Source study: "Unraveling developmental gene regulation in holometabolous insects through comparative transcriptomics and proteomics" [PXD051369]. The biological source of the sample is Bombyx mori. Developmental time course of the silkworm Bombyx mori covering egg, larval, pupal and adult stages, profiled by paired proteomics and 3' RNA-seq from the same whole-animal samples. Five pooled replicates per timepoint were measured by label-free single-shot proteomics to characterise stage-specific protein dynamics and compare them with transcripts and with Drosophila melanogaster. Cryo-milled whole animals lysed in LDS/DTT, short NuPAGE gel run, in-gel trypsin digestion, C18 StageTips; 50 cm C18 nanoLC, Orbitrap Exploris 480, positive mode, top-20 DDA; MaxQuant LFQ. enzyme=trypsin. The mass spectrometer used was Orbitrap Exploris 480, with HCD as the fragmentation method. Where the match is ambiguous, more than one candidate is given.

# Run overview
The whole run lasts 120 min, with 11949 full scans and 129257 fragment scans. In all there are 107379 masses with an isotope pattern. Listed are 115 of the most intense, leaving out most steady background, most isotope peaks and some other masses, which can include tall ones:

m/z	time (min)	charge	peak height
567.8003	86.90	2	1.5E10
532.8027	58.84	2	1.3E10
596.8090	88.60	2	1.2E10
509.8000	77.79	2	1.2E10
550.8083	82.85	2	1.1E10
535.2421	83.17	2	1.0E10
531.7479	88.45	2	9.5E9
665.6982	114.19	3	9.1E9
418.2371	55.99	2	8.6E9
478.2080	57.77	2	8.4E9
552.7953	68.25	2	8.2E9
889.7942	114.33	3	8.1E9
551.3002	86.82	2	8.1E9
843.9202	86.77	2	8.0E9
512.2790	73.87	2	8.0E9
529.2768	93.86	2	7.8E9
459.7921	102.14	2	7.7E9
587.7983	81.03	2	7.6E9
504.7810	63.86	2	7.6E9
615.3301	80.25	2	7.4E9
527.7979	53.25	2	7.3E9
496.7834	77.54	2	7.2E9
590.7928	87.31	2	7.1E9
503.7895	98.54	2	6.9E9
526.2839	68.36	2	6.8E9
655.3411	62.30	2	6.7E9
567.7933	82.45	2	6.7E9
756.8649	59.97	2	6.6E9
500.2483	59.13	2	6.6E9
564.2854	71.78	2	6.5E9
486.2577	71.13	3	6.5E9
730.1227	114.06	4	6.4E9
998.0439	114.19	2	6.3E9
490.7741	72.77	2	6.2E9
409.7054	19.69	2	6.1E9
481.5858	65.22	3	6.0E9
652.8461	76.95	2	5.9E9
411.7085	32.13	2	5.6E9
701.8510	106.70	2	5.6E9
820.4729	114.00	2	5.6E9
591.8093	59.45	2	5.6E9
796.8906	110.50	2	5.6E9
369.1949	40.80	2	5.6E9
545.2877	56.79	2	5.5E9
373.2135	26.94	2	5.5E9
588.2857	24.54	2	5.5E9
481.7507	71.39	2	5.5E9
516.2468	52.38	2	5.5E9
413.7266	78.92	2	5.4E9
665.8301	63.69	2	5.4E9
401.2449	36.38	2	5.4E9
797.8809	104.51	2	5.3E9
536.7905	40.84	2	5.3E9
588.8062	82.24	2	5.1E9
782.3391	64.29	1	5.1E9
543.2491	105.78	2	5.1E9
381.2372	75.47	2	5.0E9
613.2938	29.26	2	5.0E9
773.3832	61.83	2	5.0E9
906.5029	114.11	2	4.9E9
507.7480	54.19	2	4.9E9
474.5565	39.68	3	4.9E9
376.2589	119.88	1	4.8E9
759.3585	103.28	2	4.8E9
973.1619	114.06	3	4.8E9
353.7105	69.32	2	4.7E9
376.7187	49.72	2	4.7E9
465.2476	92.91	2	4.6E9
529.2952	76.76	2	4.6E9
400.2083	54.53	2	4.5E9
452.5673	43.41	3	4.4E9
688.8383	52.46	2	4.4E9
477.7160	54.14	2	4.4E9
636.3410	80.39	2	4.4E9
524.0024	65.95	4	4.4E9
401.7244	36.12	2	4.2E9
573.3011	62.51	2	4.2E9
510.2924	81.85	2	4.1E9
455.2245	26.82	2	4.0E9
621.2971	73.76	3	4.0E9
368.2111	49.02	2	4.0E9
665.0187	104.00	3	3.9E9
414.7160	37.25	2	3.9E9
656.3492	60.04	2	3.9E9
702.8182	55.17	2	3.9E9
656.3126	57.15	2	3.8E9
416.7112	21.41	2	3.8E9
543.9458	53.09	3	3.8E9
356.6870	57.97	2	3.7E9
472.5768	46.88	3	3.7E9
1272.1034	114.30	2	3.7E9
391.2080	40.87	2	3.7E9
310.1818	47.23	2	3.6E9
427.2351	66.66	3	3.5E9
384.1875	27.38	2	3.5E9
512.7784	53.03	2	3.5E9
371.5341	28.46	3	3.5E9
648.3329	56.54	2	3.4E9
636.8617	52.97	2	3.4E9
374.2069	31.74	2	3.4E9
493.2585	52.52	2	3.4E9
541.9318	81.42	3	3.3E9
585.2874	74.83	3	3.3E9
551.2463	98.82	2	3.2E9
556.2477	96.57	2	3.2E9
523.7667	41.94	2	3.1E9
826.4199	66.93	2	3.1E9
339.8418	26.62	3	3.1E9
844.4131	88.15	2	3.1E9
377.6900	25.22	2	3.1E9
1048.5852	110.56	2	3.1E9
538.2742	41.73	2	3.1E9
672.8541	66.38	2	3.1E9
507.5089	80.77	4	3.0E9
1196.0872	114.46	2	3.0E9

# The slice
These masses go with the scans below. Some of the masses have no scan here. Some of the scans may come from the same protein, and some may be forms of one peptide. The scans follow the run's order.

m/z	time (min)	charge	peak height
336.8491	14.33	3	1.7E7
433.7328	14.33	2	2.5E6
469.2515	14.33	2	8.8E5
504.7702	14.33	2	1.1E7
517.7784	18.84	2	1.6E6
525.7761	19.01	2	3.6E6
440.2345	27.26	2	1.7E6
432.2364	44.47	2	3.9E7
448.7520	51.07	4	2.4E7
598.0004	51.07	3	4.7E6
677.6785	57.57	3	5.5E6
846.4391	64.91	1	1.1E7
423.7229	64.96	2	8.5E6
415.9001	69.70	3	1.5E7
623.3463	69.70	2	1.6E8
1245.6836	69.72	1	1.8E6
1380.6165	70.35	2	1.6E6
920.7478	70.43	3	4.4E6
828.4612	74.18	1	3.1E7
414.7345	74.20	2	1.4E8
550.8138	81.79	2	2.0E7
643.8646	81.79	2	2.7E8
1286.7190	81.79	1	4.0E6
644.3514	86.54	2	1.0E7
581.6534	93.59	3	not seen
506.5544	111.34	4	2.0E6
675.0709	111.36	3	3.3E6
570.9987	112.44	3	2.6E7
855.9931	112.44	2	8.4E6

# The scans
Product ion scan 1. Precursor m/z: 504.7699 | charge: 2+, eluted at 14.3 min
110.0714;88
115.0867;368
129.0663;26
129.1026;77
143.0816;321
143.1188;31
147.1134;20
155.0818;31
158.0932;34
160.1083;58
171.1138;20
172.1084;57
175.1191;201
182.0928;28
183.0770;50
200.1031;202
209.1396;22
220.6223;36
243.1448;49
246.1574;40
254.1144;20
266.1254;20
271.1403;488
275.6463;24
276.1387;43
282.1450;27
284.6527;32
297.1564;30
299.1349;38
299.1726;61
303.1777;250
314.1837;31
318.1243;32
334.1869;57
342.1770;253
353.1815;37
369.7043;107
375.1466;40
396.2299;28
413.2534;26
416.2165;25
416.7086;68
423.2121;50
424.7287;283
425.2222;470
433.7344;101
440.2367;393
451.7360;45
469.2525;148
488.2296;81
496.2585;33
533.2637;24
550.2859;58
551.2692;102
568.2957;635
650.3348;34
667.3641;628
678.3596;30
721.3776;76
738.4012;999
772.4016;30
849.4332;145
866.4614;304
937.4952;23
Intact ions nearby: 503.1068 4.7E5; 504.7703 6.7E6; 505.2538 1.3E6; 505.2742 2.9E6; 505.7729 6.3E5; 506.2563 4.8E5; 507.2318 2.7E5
Sequence: AAQAVQHGAR [high]
From: Perilipin (692833, Q2F665)
Marked peaks: 110.07 = H immonium; 115.09 = a2; 129.07 = internal GA; 143.08 = b2; 143.12 = internal AV-CO; 158.09 = y1-NH3; 171.11 = internal AV; 172.11 = internal AQ-CO; 175.12 = y1; 200.10 = internal AQ; 243.14 = a3; 246.16 = y2; 254.11 = b3-NH3; 266.13 = internal QH; 271.14 = b3; 276.14 = y5-NH3^2; 284.65 = y5^2; 299.17 = internal QAV; 303.18 = y3; 314.18 = a4; 334.19 = y6^2; 342.18 = b4; 369.70 = y7^2; 423.21 = y4-NH3; 425.22 = y8-NH3^2; 433.73 = y8^2; 440.24 = y4; 469.25 = y9^2; 496.26 = precursor-NH3^2; 551.27 = y5-NH3; 568.30 = y5; 650.33 = y6-NH3; 667.36 = y6; 721.38 = y7-NH3; 738.40 = y7; 849.43 = y8-NH3; 866.46 = y8; 937.50 = y9

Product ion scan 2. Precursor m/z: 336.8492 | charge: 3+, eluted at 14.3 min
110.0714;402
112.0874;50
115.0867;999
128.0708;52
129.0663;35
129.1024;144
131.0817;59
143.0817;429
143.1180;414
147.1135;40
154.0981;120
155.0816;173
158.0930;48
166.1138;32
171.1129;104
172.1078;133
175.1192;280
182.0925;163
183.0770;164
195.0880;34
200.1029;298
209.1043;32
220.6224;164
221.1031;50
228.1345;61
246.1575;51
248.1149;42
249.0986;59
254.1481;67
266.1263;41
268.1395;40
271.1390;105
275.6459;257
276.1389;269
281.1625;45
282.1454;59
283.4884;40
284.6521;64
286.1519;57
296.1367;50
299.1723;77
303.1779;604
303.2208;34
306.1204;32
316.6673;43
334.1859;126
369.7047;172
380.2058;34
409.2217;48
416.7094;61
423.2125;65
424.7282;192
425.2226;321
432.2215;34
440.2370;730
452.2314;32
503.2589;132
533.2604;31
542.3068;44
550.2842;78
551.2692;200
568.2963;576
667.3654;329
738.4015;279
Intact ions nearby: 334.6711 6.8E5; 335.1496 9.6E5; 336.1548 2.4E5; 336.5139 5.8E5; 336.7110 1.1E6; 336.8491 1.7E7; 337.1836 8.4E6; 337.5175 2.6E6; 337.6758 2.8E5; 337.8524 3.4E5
Same neutral mass as scan 1, in a different charge state and at about the same time. The peaks in common include that scan's y3, y4, y5, y5^2, y6, y6^2, y7 and y7^2.
Sequence: AAQAVQHGAR [high]
From: Perilipin (692833, Q2F665)
Marked peaks: 110.07 = H immonium; 112.09 = R-NH3 immonium; 115.09 = a2; 129.07 = internal GA; 143.08 = b2; 143.12 = internal AV-CO; 158.09 = y1-NH3; 171.11 = internal AV; 172.11 = internal AQ-CO; 175.12 = y1; 195.09 = internal HG; 200.10 = internal AQ; 220.62 = y4^2; 228.13 = internal VQ; 246.16 = y2; 266.13 = internal QH; 271.14 = b3; 276.14 = y5-NH3^2; 284.65 = y5^2; 286.15 = y3-NH3; 299.17 = internal QAV; 303.18 = y3; 334.19 = y6^2; 369.70 = y7^2; 423.21 = y4-NH3; 425.22 = y8-NH3^2; 440.24 = y4; 551.27 = y5-NH3; 568.30 = y5; 667.37 = y6; 738.40 = y7

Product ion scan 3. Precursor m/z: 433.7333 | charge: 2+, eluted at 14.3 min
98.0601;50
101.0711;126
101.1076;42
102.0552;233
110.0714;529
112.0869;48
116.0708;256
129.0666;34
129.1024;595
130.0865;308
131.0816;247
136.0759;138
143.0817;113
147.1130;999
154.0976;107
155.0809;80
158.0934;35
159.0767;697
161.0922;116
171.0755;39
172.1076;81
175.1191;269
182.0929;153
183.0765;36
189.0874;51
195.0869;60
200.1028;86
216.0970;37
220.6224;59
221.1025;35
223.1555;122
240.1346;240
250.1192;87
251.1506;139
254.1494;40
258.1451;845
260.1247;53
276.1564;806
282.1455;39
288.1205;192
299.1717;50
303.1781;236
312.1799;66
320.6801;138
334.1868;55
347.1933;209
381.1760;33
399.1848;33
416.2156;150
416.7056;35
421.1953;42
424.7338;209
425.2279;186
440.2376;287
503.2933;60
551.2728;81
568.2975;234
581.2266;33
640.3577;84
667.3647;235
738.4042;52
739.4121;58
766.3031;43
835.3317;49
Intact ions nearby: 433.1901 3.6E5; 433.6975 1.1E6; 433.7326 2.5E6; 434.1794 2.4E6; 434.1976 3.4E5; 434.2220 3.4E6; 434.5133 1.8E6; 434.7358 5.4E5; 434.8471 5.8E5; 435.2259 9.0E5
Relative to scan 1, the neutral mass is about 142.07 Da lighter. The two peak together, so the shorter may have broken off the longer in the ion source. Shared peaks include scan 1's y1, y3, y4, y5, y6, y6^2 and y7. Shifted by that mass: that scan's b4 to 200.10 (b2 here).
Sequence: QAVQHGAR [high]
From: Perilipin (692833, Q2F665)
Marked peaks: 101.07 = a1; 110.07 = H immonium; 112.09 = R-NH3 immonium; 158.09 = y1-NH3; 172.11 = a2; 175.12 = y1; 182.09 = b2-H2O; 183.08 = b2-NH3; 200.10 = b2; 220.62 = y4^2; 282.15 = b3-NH3; 299.17 = b3; 303.18 = y3; 334.19 = y6^2; 440.24 = y4; 551.27 = y5-NH3; 568.30 = y5; 667.36 = y6; 738.40 = y7

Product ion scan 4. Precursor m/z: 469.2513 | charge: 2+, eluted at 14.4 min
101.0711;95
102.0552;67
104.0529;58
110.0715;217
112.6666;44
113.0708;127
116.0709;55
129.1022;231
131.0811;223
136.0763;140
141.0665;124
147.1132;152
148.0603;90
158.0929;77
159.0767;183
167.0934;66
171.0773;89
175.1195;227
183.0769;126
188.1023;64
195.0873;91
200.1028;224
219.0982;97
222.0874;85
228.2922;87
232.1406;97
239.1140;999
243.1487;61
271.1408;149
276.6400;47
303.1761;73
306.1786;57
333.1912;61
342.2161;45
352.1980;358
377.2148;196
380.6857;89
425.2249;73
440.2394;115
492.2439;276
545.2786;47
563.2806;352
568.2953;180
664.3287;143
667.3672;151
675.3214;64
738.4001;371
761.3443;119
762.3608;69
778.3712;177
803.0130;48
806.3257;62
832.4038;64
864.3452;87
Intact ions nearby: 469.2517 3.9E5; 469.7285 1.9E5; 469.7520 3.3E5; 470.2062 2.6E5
Compared with scan 3, this peptide measures about 71.04 Da heavier. The two peak together, so the shorter may have broken off the longer in the ion source. Shared peaks include that scan's y1, y3, y4, y5, y6 and y7. Moved by the same mass: scan 3's b2 to 271.14 (b3 here).
Sequence: AQAVQHGAR [high]
From: Perilipin (692833, Q2F665)
Marked peaks: 101.07 = Q immonium; 110.07 = H immonium; 158.09 = y1-NH3; 175.12 = y1; 183.08 = b2-NH3; 200.10 = b2; 243.15 = a3; 271.14 = b3; 303.18 = y3; 352.20 = b4-H2O; 425.22 = y8-NH3^2; 440.24 = y4; 568.30 = y5; 667.37 = y6; 675.32 = b7-NH3; 738.40 = y7

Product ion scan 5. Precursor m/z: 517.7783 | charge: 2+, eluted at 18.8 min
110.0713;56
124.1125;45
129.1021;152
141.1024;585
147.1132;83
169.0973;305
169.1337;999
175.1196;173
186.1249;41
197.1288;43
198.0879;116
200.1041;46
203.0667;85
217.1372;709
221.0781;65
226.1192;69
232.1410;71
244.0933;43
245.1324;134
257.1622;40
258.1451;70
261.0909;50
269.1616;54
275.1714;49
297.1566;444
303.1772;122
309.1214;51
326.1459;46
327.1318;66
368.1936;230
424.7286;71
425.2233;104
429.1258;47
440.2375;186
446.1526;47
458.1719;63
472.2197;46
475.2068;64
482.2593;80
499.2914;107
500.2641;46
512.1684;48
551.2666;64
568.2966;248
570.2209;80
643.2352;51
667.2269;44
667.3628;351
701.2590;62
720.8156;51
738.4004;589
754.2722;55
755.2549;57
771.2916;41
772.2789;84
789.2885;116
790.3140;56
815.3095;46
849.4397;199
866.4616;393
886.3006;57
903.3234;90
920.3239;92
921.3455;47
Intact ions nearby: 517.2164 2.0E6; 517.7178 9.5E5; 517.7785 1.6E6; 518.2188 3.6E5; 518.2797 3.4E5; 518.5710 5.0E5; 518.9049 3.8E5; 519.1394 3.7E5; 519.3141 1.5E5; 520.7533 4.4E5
Compared with scan 2, the neutral mass is about 26.02 Da heavier. Shared peaks include that scan's y1, y3, y4, y5, y6 and y7. Moved by the same mass: that scan's b2 to 169.10, b3 to 297.16.
Sequence: (+26.02)-AAQAVQHGAR [medium]
From: Perilipin (692833, Q2F665), if the peptide is right
Marked peaks: 110.07 = H immonium; 141.10 = a2; 169.10 = b2; 175.12 = y1; 200.10 = internal AQ; 269.16 = a3; 297.16 = b3; 303.18 = y3; 368.19 = b4; 425.22 = y8-NH3^2; 440.24 = y4; 551.27 = y5-NH3; 568.30 = y5; 667.36 = y6; 738.40 = y7; 849.44 = y8-NH3; 866.46 = y8

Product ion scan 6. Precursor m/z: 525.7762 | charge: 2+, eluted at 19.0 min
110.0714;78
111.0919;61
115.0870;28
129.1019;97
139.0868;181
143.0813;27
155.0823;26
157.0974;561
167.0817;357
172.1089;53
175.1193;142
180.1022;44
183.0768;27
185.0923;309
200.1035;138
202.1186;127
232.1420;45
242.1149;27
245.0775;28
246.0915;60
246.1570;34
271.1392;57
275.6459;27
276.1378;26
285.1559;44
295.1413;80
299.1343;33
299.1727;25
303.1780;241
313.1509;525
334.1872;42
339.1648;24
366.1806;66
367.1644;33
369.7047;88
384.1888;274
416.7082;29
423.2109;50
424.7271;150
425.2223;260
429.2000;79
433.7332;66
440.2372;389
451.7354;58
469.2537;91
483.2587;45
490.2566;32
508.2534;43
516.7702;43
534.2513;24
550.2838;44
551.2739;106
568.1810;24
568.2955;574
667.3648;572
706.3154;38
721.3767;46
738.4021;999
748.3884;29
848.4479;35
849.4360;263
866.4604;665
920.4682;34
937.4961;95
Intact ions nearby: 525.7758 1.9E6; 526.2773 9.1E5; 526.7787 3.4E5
Compared with scan 2, the neutral mass is about 42.01 Da heavier. Shared peaks include that scan's y2, y3, y4, y5, y6, y6^2, y7 and y7^2. Moved by the same mass: that scan's b2 to 185.09, b3 to 313.15.
Sequence: (+42.01)-AAQAVQHGAR [medium]
From: Perilipin (692833, Q2F665), if the peptide is right
Marked peaks: 110.07 = H immonium; 157.10 = a2; 167.08 = b2-H2O; 172.11 = internal AQ-CO; 175.12 = y1; 185.09 = b2; 200.10 = internal AQ; 246.16 = y2; 271.14 = internal AQA; 276.14 = y5-NH3^2; 285.16 = a3; 295.14 = b3-H2O; 299.17 = internal QAV; 303.18 = y3; 313.15 = b3; 334.19 = y6^2; 366.18 = b4-H2O; 367.16 = b4-NH3; 369.70 = y7^2; 384.19 = b4; 423.21 = y4-NH3; 425.22 = y8-NH3^2; 433.73 = y8^2; 440.24 = y4; 469.25 = y9^2; 483.26 = b5; 516.77 = precursor-H2O^2; 551.27 = y5-NH3; 568.30 = y5; 667.36 = y6; 721.38 = y7-NH3; 738.40 = y7; 849.44 = y8-NH3; 866.46 = y8; 920.47 = y9-NH3; 937.50 = y9

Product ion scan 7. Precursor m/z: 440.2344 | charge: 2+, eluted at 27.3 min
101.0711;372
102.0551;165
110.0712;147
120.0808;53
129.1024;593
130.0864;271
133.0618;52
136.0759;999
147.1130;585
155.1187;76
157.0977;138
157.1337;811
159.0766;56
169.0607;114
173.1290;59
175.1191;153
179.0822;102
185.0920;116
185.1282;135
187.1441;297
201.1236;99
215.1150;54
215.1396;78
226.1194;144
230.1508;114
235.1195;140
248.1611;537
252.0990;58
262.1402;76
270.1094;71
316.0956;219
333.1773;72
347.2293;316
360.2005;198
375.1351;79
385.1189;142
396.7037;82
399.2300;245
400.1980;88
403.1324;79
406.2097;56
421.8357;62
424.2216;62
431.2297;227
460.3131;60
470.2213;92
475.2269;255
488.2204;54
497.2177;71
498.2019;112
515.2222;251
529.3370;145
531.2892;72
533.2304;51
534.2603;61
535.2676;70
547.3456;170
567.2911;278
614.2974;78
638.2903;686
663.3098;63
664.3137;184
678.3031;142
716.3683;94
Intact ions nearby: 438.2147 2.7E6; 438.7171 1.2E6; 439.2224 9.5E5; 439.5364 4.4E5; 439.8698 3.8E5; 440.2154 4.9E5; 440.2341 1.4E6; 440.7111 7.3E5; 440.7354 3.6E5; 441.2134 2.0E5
Sequence: QGM(+15.99)SIVTK [high]
From: Perilipin (692833, Q2F665)
Marked peaks: 101.07 = a1; 129.10 = y1-H2O; 130.09 = y1-NH3; 147.11 = y1; 169.06 = b2-NH3; 230.15 = y2-H2O; 248.16 = y2; 316.10 = b3-NH3; 347.23 = y3; 403.13 = b4-NH3; 431.23 = precursor-H2O^2; 460.31 = y4; 529.34 = y5-H2O; 547.35 = y5; 614.30 = b6-H2O

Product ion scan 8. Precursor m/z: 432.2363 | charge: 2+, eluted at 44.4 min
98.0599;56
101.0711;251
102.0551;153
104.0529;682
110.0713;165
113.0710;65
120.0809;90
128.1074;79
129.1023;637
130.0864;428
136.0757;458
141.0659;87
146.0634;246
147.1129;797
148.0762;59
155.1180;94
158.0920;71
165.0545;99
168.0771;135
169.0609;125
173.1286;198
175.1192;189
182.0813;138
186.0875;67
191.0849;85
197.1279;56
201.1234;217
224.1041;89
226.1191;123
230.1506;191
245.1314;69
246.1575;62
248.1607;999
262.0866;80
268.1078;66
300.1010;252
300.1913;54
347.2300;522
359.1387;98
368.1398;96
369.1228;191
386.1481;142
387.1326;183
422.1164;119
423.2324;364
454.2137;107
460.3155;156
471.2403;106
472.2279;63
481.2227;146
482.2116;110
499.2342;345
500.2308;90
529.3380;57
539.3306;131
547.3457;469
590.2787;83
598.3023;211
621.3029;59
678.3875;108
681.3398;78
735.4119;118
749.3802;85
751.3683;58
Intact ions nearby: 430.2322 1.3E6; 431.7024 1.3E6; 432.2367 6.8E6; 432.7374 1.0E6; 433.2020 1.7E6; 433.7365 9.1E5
Compared with scan 7, the neutral mass is about 16.00 Da lighter. The peaks in common include that scan's y1, y2, y3, y4 and y5.
Sequence: QGMSIVTK [high]
From: Perilipin (692833, Q2F665)
Marked peaks: 101.07 = a1; 104.05 = M immonium; 129.10 = y1-H2O; 130.09 = y1-NH3; 147.11 = y1; 158.09 = a2; 168.08 = b2-H2O; 169.06 = b2-NH3; 173.13 = internal SI-CO; 186.09 = b2; 201.12 = internal SI; 230.15 = y2-H2O; 248.16 = y2; 300.10 = b3-NH3; 300.19 = internal SIV; 347.23 = y3; 386.15 = b4-H2O; 387.13 = b4-NH3; 423.23 = precursor-H2O^2; 460.32 = y4; 499.23 = b5-H2O; 529.34 = y5-H2O; 547.35 = y5; 598.30 = b6-H2O; 678.39 = y6; 735.41 = y7

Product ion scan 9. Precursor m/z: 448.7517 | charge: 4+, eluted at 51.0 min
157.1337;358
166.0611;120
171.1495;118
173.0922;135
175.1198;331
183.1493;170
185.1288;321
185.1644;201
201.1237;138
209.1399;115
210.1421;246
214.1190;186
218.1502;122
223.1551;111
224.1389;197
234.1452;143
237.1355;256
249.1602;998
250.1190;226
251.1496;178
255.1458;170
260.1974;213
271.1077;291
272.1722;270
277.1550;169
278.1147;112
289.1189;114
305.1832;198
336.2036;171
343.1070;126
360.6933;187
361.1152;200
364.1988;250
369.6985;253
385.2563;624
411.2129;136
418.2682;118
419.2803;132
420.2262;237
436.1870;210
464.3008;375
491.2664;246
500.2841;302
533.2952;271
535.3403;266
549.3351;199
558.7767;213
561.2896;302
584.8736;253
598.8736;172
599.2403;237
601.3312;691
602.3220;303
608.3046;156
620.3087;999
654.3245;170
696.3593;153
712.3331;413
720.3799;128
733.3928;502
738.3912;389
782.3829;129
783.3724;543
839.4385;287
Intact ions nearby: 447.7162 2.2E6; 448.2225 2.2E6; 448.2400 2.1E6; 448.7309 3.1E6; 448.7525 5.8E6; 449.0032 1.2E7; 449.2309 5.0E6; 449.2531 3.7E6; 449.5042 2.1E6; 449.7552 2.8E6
Sequence: KVVHLVNYTHTDLPR [high]
From: Perilipin (692833, Q2F665)
Marked peaks: 175.12 = y1; 224.14 = b4-NH3^2; 255.15 = y2-NH3; 272.17 = y2; 336.20 = internal VVH; 360.69 = y6-H2O^2; 369.70 = y6^2; 385.26 = y3; 420.23 = y7^2; 464.30 = b4; 500.28 = y4; 558.78 = y9^2; 601.33 = y5; 720.38 = y6-H2O; 738.39 = y6; 839.44 = y7

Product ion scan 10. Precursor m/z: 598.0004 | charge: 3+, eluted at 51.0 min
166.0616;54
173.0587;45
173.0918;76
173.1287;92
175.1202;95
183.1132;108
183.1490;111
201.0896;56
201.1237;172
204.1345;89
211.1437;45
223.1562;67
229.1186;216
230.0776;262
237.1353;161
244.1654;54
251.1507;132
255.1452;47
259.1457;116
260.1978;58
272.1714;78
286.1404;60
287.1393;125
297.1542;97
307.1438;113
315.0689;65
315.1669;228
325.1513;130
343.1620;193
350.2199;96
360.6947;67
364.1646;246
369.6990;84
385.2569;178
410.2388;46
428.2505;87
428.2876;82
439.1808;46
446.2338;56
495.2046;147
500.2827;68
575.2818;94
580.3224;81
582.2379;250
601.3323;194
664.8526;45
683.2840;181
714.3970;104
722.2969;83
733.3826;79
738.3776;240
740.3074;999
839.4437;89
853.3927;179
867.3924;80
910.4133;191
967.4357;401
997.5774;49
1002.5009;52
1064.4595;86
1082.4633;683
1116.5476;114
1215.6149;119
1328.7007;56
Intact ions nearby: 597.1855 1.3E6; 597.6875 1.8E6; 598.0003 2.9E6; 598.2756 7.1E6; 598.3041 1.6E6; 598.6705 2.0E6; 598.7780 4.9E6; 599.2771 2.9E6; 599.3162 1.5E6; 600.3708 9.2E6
The same neutral mass as scan 9, in a different charge state and at about the same time. Recurring here: that scan's y1, y2, y3, y4, y5, y6^2 and y7.
Sequence: KVVHLVNYTHTDLPR [high]
From: Perilipin (692833, Q2F665)
Marked peaks: 175.12 = y1; 211.14 = b2-NH3; 255.15 = y2-NH3; 272.17 = y2; 360.69 = y6-H2O^2; 369.70 = y6^2; 385.26 = y3; 500.28 = y4; 601.33 = y5; 664.85 = y11^2; 733.38 = y12^2; 839.44 = y7; 1002.50 = y8; 1116.55 = y9; 1215.61 = y10; 1328.70 = y11

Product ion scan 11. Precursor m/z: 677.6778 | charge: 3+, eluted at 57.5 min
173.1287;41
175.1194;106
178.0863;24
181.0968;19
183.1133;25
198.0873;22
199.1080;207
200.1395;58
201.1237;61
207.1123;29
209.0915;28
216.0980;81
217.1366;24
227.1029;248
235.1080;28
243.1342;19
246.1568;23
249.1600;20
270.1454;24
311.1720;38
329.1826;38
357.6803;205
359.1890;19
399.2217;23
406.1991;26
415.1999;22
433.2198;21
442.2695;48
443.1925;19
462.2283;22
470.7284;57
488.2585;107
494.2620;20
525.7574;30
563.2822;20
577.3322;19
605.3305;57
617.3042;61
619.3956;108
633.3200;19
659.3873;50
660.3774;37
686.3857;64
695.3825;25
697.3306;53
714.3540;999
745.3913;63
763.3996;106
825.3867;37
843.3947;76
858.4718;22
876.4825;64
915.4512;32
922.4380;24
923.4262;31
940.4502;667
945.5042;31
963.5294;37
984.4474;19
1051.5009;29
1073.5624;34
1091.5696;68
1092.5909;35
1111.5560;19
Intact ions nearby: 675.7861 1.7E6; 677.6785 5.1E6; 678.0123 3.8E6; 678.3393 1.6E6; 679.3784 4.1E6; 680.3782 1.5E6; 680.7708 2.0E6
Sequence: AKELYASLSQPEPENQAR [high]
From: Perilipin (692833, Q2F665)
Marked peaks: 173.13 = internal SL-CO; 175.12 = y1; 183.11 = b2-NH3; 198.09 = internal SQ-H2O; 199.11 = internal PE-CO; 200.14 = b2; 201.12 = internal SL; 207.11 = internal YA-CO; 209.09 = internal PE-H2O; 216.10 = internal SQ; 227.10 = internal PE; 235.11 = internal YA; 243.13 = internal EL; 246.16 = y2; 311.17 = b3-H2O; 329.18 = b3; 357.68 = y6^2; 406.20 = internal ELY; 442.27 = b4; 443.19 = internal ENQA; 470.73 = y8^2; 488.26 = y4; 525.76 = y9-H2O^2; 577.33 = a5; 605.33 = b5; 617.30 = y5; 697.33 = y6-NH3; 714.35 = y6; 745.39 = b7-H2O; 763.40 = b7; 825.39 = y7-H2O; 843.39 = y7; 858.47 = b8-H2O; 876.48 = b8; 922.44 = y8-H2O; 923.43 = y8-NH3; 940.45 = y8; 945.50 = b9-H2O; 1073.56 = b10-H2O; 1091.57 = b10

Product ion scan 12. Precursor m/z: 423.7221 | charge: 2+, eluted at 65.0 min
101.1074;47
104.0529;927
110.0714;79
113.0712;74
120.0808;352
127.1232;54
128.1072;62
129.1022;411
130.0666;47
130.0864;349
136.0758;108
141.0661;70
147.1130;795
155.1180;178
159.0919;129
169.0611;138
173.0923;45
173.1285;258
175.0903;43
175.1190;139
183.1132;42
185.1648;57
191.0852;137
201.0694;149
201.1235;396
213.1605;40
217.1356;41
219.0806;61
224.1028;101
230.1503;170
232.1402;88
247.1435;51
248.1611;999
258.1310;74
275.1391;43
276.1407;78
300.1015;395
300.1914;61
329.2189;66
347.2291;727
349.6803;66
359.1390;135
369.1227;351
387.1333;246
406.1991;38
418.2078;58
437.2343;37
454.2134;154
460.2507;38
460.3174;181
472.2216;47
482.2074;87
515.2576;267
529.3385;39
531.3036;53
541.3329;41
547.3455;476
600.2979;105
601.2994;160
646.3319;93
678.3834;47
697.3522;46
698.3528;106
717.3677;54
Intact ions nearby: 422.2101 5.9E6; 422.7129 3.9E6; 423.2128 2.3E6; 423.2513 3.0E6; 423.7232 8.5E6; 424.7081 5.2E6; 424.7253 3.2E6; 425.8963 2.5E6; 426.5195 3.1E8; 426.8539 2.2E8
Against scan 8, this peptide measures about 17.03 Da lighter. The peaks in common include that scan's y1, y2, y3, y4, y5 and y6. Shifted by that mass: scan 8's b2 to 169.06.
Sequence: (-17.03)-QGMSIVTK [high]
From: Perilipin (692833, Q2F665)
Marked peaks: 101.11 = K immonium; 104.05 = M immonium; 129.10 = y1-H2O; 130.09 = y1-NH3; 141.07 = a2; 147.11 = y1; 169.06 = b2; 173.13 = internal SI-CO; 183.11 = internal SI-H2O; 185.16 = internal IV-CO; 191.09 = internal MS-CO; 201.07 = internal MS-H2O; 201.12 = internal SI; 213.16 = internal IV; 219.08 = internal MS; 230.15 = y2-H2O; 248.16 = y2; 300.10 = b3; 300.19 = internal SIV; 329.22 = y3-H2O; 347.23 = y3; 359.14 = a4; 369.12 = b4-H2O; 387.13 = b4; 460.32 = y4; 482.21 = b5-H2O; 529.34 = y5-H2O; 547.35 = y5; 678.38 = y6

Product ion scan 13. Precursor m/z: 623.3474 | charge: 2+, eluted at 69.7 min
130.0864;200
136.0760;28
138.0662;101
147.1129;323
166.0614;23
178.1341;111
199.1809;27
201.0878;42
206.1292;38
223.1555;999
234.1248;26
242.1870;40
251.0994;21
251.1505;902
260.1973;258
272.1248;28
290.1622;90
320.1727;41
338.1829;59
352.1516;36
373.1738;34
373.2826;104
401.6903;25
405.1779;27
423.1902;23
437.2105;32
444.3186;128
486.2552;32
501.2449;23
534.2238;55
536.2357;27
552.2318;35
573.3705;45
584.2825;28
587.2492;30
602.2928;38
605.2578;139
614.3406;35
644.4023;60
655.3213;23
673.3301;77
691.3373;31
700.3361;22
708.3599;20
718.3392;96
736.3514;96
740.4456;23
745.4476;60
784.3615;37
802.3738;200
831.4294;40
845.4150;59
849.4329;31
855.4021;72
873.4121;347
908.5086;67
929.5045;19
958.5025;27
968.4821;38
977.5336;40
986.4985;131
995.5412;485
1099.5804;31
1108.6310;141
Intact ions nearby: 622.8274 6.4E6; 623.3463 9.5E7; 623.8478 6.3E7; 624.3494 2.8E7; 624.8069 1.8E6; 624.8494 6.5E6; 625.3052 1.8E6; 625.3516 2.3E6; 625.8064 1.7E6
Sequence: HLSYTAEALLK [high]
From: Perilipin (692833, Q2F665)
Marked peaks: 130.09 = y1-NH3; 136.08 = Y immonium; 147.11 = y1; 201.09 = internal AE; 223.16 = a2; 242.19 = y2-H2O; 251.15 = b2; 260.20 = y2; 272.12 = internal AEA; 320.17 = b3-H2O; 338.18 = b3; 352.15 = internal SYT; 373.17 = internal TAEA; 373.28 = y3; 401.69 = b7^2; 423.19 = internal SYTA; 437.21 = b8^2; 444.32 = y4; 501.24 = b4; 584.28 = b5-H2O; 602.29 = b5; 614.34 = precursor-H2O^2; 644.40 = y6; 655.32 = b6-H2O; 673.33 = b6; 745.45 = y7; 784.36 = b7-H2O; 802.37 = b7; 845.42 = a8; 855.40 = b8-H2O; 873.41 = b8; 908.51 = y8; 958.50 = a9; 968.48 = b9-H2O; 977.53 = y9-H2O; 986.50 = b9; 995.54 = y9; 1099.58 = b10; 1108.63 = y10

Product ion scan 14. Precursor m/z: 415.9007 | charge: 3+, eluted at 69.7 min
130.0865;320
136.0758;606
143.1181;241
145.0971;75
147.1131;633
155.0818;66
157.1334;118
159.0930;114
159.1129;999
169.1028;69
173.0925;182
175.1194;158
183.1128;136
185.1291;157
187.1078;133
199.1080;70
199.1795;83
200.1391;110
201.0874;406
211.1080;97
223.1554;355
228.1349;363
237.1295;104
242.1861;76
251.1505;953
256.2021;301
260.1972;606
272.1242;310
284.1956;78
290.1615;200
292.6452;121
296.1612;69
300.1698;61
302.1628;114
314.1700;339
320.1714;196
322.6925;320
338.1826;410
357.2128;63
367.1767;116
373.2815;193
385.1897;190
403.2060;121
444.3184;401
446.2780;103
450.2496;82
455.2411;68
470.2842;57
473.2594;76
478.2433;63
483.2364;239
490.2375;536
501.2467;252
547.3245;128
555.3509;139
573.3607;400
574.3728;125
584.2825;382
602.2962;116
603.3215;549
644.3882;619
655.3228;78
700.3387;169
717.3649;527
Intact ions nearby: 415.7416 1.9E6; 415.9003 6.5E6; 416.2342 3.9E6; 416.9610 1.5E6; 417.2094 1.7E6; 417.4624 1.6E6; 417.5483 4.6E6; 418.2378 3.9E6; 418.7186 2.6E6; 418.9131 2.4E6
Same neutral mass as scan 13, in a different charge state and at about the same time. Recurring here: scan 13's b2, b3, b4, b5, y1, y2, y3 and y4.
Sequence: HLSYTAEALLK [high]
From: Perilipin (692833, Q2F665)
Marked peaks: 130.09 = y1-NH3; 136.08 = Y immonium; 145.10 = internal TA-CO; 147.11 = y1; 155.08 = internal TA-H2O; 157.13 = internal AL-CO; 173.09 = internal TA; 185.13 = internal AL; 201.09 = internal AE; 223.16 = a2; 242.19 = y2-H2O; 251.15 = b2; 260.20 = y2; 272.12 = internal AEA; 292.65 = b5-H2O^2; 296.16 = internal EAL-H2O; 314.17 = internal EAL; 320.17 = b3-H2O; 338.18 = b3; 373.28 = y3; 444.32 = y4; 483.24 = b4-H2O; 501.25 = b4; 555.35 = y5-H2O; 573.36 = y5; 584.28 = b5-H2O; 602.30 = b5; 655.32 = b6-H2O

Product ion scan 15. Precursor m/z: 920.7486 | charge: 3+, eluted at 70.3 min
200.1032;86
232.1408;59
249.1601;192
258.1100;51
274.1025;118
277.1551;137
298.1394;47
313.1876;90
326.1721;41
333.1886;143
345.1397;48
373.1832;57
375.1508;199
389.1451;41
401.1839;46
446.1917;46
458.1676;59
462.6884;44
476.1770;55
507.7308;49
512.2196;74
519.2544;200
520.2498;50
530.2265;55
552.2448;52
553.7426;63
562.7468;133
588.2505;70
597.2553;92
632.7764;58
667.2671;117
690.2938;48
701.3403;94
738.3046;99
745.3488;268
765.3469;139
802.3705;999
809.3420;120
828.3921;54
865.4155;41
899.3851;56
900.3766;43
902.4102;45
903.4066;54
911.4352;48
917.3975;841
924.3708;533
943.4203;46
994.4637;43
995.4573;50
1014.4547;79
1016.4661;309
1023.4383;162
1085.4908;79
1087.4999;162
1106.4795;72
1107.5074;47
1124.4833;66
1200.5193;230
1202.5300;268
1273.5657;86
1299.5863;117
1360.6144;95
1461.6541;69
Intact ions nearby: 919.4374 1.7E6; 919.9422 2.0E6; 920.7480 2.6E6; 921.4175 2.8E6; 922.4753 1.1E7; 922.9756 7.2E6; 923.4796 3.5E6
Sequence: YLPPDNQDAADVTSADAVDGPEGETGR [high]
From: Perilipin (692833, Q2F665)
Marked peaks: 232.14 = y2; 249.16 = a2; 258.11 = internal DAA; 274.10 = internal SAD; 277.16 = b2; 333.19 = y3; 345.14 = internal SADA; 375.15 = internal TSAD; 519.25 = y5; 552.24 = internal PPDNQ; 667.27 = internal PPDNQD; 745.35 = y7; 802.37 = y8; 828.39 = b7; 899.39 = y9-H2O; 900.38 = y9-NH3; 917.40 = y9; 943.42 = b8; 1014.45 = b9; 1016.47 = y10; 1085.49 = b10; 1087.50 = y11; 1200.52 = b11; 1202.53 = y12; 1273.57 = y13; 1299.59 = b12; 1461.65 = y15

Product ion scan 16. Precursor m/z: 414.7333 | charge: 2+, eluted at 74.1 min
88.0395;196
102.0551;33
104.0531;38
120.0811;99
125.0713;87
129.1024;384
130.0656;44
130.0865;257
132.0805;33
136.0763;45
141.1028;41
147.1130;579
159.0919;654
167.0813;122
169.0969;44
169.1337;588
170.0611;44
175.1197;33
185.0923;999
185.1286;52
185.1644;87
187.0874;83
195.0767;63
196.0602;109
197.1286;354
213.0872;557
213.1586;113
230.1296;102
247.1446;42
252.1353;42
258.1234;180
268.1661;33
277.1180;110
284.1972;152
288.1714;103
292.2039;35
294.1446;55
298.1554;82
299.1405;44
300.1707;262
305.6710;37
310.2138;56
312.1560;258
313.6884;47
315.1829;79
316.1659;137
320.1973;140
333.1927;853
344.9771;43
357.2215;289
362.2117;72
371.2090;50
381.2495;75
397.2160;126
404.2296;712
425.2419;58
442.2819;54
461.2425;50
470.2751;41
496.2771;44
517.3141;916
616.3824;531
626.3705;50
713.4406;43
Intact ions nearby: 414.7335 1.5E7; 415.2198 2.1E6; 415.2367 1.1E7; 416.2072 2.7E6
Sequence: DPVLAWK [high]
From: Perilipin (692833, Q2F665)
Marked peaks: 88.04 = a1; 129.10 = y1-H2O; 130.09 = y1-NH3; 147.11 = y1; 159.09 = W immonium; 169.13 = internal PV-CO; 185.09 = a2; 185.13 = internal LA; 185.16 = internal VL-CO; 195.08 = b2-H2O; 197.13 = internal PV; 213.09 = b2; 213.16 = internal VL; 230.13 = internal AW-CO; 258.12 = internal AW; 284.20 = internal VLA; 294.14 = b3-H2O; 310.21 = internal PVL; 312.16 = b3; 315.18 = y2-H2O; 316.17 = y2-NH3; 333.19 = y2; 357.22 = y6^2; 371.21 = internal LAW; 381.25 = internal PVLA; 404.23 = y3; 425.24 = b4; 470.28 = internal VLAW; 496.28 = b5; 517.31 = y4; 616.38 = y5; 713.44 = y6

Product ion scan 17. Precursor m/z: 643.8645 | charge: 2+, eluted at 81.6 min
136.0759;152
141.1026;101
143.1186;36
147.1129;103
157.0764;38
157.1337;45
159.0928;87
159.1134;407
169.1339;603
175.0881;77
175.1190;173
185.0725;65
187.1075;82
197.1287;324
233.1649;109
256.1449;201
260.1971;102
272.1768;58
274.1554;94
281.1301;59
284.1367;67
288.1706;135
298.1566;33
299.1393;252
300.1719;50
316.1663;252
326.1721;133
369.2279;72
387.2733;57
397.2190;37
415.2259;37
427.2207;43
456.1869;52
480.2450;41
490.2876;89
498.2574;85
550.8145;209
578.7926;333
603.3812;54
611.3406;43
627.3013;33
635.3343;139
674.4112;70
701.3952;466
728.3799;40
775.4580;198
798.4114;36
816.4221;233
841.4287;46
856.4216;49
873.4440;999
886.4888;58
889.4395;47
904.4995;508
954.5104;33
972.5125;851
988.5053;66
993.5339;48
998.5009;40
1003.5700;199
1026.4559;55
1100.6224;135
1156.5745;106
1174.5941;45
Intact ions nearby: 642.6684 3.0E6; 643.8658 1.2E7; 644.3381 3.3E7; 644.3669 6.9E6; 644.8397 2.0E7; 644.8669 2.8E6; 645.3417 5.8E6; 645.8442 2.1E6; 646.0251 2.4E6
Sequence: SVPVETAITEIK [high]
From: Perilipin (692833, Q2F665)
Marked peaks: 147.11 = y1; 159.11 = a2; 187.11 = b2; 260.20 = y2; 326.17 = internal PVE; 427.22 = internal PVET; 490.29 = y4; 498.26 = internal PVETA; 550.81 = y10^2; 611.34 = internal PVETAI; 674.41 = y6; 775.46 = y7; 886.49 = y8-H2O; 904.50 = y8; 1003.57 = y9; 1100.62 = y10

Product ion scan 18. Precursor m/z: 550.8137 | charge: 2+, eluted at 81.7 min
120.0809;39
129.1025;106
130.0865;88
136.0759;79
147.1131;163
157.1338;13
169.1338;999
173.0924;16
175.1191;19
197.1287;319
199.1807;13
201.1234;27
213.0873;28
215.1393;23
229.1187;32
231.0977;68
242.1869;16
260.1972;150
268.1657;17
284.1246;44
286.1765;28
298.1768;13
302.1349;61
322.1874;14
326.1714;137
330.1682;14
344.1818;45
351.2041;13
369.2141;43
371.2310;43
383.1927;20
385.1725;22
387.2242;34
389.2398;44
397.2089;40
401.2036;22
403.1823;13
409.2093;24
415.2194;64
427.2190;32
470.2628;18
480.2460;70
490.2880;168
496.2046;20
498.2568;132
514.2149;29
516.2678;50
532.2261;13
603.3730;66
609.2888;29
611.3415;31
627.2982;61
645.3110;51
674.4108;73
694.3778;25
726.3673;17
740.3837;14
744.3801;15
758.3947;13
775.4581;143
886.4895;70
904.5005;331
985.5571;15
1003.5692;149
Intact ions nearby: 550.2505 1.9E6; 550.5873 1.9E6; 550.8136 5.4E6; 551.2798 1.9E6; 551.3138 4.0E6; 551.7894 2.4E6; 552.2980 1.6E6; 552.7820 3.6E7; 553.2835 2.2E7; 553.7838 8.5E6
Relative to scan 17, the neutral mass is about 186.10 Da lighter. The two peak together, so the shorter may have broken off the longer in the ion source. Shared peaks include scan 17's y1, y2, y4, y6, y7, y8 and y9.
Sequence: PVETAITEIK [high]
From: Perilipin (692833, Q2F665)
Marked peaks: 129.10 = y1-H2O; 130.09 = y1-NH3; 147.11 = y1; 169.13 = a2; 173.09 = internal TA; 197.13 = b2; 201.12 = internal VE-CO; 213.09 = internal ET-H2O; 215.14 = internal IT; 229.12 = internal VE; 231.10 = internal ET; 242.19 = y2-H2O; 260.20 = y2; 268.17 = internal TAI-H2O; 284.12 = internal ETA-H2O; 286.18 = internal TAI; 298.18 = a3; 302.13 = internal ETA; 326.17 = b3; 330.17 = internal VET; 344.18 = internal ITE; 371.23 = y3-H2O; 387.22 = internal TAIT; 389.24 = y3; 401.20 = internal VETA; 409.21 = b4-H2O; 415.22 = internal ETAI; 427.22 = b4; 470.26 = a5; 480.25 = b5-H2O; 490.29 = y4; 498.26 = b5; 603.37 = y5; 611.34 = b6; 674.41 = y6; 694.38 = b7-H2O; 775.46 = y7; 886.49 = y8-H2O; 904.50 = y8; 985.56 = y9-H2O; 1003.57 = y9

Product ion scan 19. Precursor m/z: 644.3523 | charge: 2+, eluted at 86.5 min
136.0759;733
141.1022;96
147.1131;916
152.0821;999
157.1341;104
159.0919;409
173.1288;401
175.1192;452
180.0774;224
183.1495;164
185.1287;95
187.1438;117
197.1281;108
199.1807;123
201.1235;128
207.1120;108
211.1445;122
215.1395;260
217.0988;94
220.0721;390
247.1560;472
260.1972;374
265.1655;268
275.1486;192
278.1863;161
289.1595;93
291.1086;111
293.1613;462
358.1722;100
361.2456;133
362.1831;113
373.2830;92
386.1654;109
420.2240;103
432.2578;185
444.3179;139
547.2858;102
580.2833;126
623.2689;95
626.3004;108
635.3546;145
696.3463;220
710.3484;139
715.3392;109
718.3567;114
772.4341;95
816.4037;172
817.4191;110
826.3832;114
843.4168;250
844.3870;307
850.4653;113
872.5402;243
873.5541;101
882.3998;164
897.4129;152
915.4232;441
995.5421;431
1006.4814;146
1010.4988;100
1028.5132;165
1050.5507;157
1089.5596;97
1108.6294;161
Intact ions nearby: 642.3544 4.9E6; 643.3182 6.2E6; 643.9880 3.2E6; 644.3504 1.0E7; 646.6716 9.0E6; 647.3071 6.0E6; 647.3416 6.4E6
Against scan 14, this peptide measures about 42.01 Da heavier. Shared peaks include scan 14's y1, y2, y3 and y4. Shifted by that mass: scan 14's b2 to 293.16.
Sequence: (+42.01)-HLSYTAEALLK [medium]
From: Perilipin (692833, Q2F665), if the peptide is right
Marked peaks: 136.08 = Y immonium; 147.11 = y1; 152.08 = a1; 157.13 = internal AL-CO; 173.13 = internal LS-CO; 180.08 = b1; 185.13 = internal AL; 201.12 = internal LS; 260.20 = y2; 265.17 = a2; 275.15 = b2-H2O; 293.16 = b2; 358.17 = b6^2; 362.18 = b3-H2O; 373.28 = y3; 444.32 = y4; 626.30 = b5-H2O; 635.35 = precursor-H2O^2; 715.34 = b6; 826.38 = b7-H2O; 844.39 = b7; 897.41 = b8-H2O; 915.42 = b8; 995.54 = y9; 1010.50 = b9-H2O; 1028.51 = b9; 1108.63 = y10

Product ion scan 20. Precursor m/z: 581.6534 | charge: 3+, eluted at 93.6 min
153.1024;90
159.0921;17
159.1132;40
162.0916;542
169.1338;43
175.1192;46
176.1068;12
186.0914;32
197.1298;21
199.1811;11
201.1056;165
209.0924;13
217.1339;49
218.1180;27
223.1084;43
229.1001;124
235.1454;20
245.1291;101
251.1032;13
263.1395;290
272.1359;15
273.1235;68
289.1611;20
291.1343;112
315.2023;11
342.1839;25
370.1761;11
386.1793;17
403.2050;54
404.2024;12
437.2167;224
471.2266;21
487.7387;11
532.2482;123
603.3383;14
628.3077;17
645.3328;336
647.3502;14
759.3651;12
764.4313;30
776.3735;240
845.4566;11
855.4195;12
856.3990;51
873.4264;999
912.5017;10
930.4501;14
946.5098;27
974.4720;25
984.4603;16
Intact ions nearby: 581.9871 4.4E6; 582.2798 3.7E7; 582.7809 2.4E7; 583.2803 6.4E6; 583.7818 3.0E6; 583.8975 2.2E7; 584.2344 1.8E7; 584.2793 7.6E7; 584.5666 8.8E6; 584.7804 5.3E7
Sequence: SVPVETAITEIK(+57.02)GWR [low]
From: Perilipin (692833, Q2F665), if the peptide is right
Marked peaks: 159.09 = W immonium; 159.11 = a2; 175.12 = y1; 603.34 = y4; 845.46 = y6; 946.51 = y7

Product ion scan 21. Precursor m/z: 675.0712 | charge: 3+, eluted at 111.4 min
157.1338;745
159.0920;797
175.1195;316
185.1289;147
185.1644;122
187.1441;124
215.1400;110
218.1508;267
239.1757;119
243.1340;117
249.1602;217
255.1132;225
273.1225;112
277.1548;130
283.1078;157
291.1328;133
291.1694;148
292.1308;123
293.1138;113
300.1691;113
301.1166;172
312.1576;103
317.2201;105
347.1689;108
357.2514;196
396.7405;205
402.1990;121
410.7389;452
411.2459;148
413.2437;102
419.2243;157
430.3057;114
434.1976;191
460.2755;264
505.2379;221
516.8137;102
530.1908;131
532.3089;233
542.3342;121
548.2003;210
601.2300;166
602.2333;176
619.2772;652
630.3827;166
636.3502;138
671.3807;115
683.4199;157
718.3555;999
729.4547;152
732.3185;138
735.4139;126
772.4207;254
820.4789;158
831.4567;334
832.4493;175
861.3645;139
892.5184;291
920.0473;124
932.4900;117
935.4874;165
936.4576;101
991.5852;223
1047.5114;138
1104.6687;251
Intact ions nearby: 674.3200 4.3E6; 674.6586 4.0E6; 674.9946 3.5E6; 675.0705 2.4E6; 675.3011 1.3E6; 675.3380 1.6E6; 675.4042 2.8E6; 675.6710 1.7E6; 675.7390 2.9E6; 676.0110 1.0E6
Sequence: AIKEQIHVLVYVAELVAK [high]
From: Perilipin (692833, Q2F665)
Marked peaks: 157.13 = a2; 185.13 = b2; 218.15 = y2; 277.15 = b5-NH3^2; 317.22 = y3; 410.74 = b7^2; 413.24 = internal VAEL; 430.31 = y4; 460.28 = b8^2; 516.81 = b9^2; 630.38 = y6; 683.42 = b6; 729.45 = y7; 820.48 = b7; 892.52 = y8; 920.05 = y16^2; 991.59 = y9; 1104.67 = y10
Likely interfering peptide: LYEYLGYWYTEANPLK/3 at m/z 675.00, with 357.25 = y3; 542.33 = y5; 671.38 = y6; 772.42 = y7; 935.49 = y8

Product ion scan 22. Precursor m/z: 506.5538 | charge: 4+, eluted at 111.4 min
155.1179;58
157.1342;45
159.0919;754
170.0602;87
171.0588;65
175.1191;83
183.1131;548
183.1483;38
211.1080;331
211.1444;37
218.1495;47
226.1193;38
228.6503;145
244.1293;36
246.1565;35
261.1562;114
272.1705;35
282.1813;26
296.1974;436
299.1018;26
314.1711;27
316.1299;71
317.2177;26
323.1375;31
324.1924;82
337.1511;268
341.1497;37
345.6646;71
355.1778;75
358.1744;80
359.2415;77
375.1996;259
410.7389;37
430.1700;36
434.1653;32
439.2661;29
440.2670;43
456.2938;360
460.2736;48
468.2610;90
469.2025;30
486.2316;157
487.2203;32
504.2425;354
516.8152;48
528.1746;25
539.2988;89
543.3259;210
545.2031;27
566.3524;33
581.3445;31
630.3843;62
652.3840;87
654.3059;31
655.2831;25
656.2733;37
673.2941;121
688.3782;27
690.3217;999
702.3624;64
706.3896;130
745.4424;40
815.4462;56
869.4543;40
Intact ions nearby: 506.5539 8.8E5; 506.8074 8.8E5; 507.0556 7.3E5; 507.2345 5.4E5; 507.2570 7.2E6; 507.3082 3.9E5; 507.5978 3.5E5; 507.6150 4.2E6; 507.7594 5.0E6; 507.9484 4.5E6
Same neutral mass as scan 21, in a different charge state and at about the same time. The peaks in common include that scan's b7^2, b8^2, b9^2, y2, y3 and y6.
Sequence: AIKEQIHVLVYVAELVAK [fairly high]
From: Perilipin (692833, Q2F665)
Marked peaks: 157.13 = a2; 218.15 = y2; 296.20 = b3-NH3; 317.22 = y3; 410.74 = b7^2; 460.27 = b8^2; 516.82 = b9^2; 566.35 = b10^2; 630.38 = y6

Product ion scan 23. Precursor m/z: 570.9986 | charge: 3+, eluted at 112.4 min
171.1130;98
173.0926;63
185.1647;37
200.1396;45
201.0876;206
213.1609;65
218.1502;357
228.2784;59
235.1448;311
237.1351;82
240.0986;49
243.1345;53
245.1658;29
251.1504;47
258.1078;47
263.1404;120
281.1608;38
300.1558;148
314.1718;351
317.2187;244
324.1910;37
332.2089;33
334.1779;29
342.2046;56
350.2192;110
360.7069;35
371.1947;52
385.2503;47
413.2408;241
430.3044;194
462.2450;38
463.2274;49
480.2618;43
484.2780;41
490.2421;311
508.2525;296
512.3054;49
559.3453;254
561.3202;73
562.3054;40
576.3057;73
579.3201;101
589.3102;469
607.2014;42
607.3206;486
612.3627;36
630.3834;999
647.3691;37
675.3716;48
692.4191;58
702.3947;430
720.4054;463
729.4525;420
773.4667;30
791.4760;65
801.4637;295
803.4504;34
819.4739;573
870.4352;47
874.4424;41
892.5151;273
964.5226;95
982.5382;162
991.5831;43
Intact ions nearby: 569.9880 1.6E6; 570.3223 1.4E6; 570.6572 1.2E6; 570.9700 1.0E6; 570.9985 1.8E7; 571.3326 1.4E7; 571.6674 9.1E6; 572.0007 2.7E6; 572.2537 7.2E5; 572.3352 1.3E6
Against scan 22, this peptide measures about 312.21 Da lighter. Recurring here: scan 22's y2, y3 and y6. Moved by the same mass, divided by the ion's charge: that scan's b9^2 to 360.71 (b6^2 here).
Sequence: EQIHVLVYVAELVAK [high]
From: Perilipin (692833, Q2F665)
Marked peaks: 171.11 = internal VA; 173.09 = internal AE-CO; 185.16 = internal VL-CO; 200.14 = y2-H2O; 201.09 = internal AE; 213.16 = internal VL; 218.15 = y2; 235.14 = internal VY-CO; 237.14 = internal HV; 240.10 = b2-H2O; 243.13 = internal EL; 251.15 = internal IH; 258.11 = b2; 263.14 = internal VY; 300.16 = internal VAE; 314.17 = internal AEL; 317.22 = y3; 324.19 = internal ELV-H2O; 334.18 = internal YVA; 342.20 = internal ELV; 350.22 = internal IHV; 360.71 = b6^2; 371.19 = b3; 413.24 = internal VAEL; 430.30 = y4; 490.24 = b4-H2O; 508.25 = b4; 559.35 = y5; 589.31 = b5-H2O; 607.32 = b5; 630.38 = y6; 702.39 = b6-H2O; 720.41 = b6; 729.45 = y7; 791.48 = y14^2; 801.46 = b7-H2O; 819.47 = b7; 892.52 = y8; 964.52 = b8-H2O; 982.54 = b8; 991.58 = y9

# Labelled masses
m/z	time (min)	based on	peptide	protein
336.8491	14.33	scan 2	AAQAVQHGAR	Perilipin (Q2F665)
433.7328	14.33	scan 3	QAVQHGAR	Perilipin (Q2F665)
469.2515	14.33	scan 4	AQAVQHGAR	Perilipin (Q2F665)
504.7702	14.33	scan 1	AAQAVQHGAR	Perilipin (Q2F665)
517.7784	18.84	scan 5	(+26.02)-AAQAVQHGAR (uncertain)	Perilipin (Q2F665), if the peptide is right
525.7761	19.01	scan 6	(+42.01)-AAQAVQHGAR (uncertain)	Perilipin (Q2F665), if the peptide is right
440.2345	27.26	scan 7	QGM(+15.99)SIVTK	Perilipin (Q2F665)
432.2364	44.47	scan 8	QGMSIVTK	Perilipin (Q2F665)
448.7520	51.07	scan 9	KVVHLVNYTHTDLPR	Perilipin (Q2F665)
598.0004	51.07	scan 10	KVVHLVNYTHTDLPR	Perilipin (Q2F665)
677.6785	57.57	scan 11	AKELYASLSQPEPENQAR	Perilipin (Q2F665)
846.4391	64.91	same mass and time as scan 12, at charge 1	(-17.03)-QGMSIVTK	Perilipin (Q2F665)
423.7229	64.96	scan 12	(-17.03)-QGMSIVTK	Perilipin (Q2F665)
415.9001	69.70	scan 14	HLSYTAEALLK	Perilipin (Q2F665)
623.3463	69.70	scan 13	HLSYTAEALLK	Perilipin (Q2F665)
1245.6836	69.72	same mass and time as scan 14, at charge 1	HLSYTAEALLK	Perilipin (Q2F665)
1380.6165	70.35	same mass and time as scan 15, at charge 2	YLPPDNQDAADVTSADAVDGPEGETGR	Perilipin (Q2F665)
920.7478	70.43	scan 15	YLPPDNQDAADVTSADAVDGPEGETGR	Perilipin (Q2F665)
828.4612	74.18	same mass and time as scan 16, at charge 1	DPVLAWK	Perilipin (Q2F665)
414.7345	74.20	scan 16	DPVLAWK	Perilipin (Q2F665)
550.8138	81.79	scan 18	PVETAITEIK	Perilipin (Q2F665)
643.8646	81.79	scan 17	SVPVETAITEIK	Perilipin (Q2F665)
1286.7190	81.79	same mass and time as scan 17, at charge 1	SVPVETAITEIK	Perilipin (Q2F665)
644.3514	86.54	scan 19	(+42.01)-HLSYTAEALLK (uncertain)	Perilipin (Q2F665), if the peptide is right
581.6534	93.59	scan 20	SVPVETAITEIK(+57.02)GWR (only a guess)	Perilipin (Q2F665), if the peptide is right
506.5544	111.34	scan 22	AIKEQIHVLVYVAELVAK	Perilipin (Q2F665)
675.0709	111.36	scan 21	AIKEQIHVLVYVAELVAK	Perilipin (Q2F665)
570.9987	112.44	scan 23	EQIHVLVYVAELVAK	Perilipin (Q2F665)
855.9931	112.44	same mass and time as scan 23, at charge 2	EQIHVLVYVAELVAK	Perilipin (Q2F665)

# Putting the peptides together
- Scans 1, 2, 3, 4, 7, 8, 9, 10, 11, 12, 13, 14, 15, 16, 17, 18, 21, 22 and 23: 13 peptides of Perilipin (692833, Q2F665). These scans cover residues 151-177, 180-189, 208-232, 234-251, 269-283 and 287-317 of its 373 residues. Scans 5, 6, 19 and 20 may belong here too.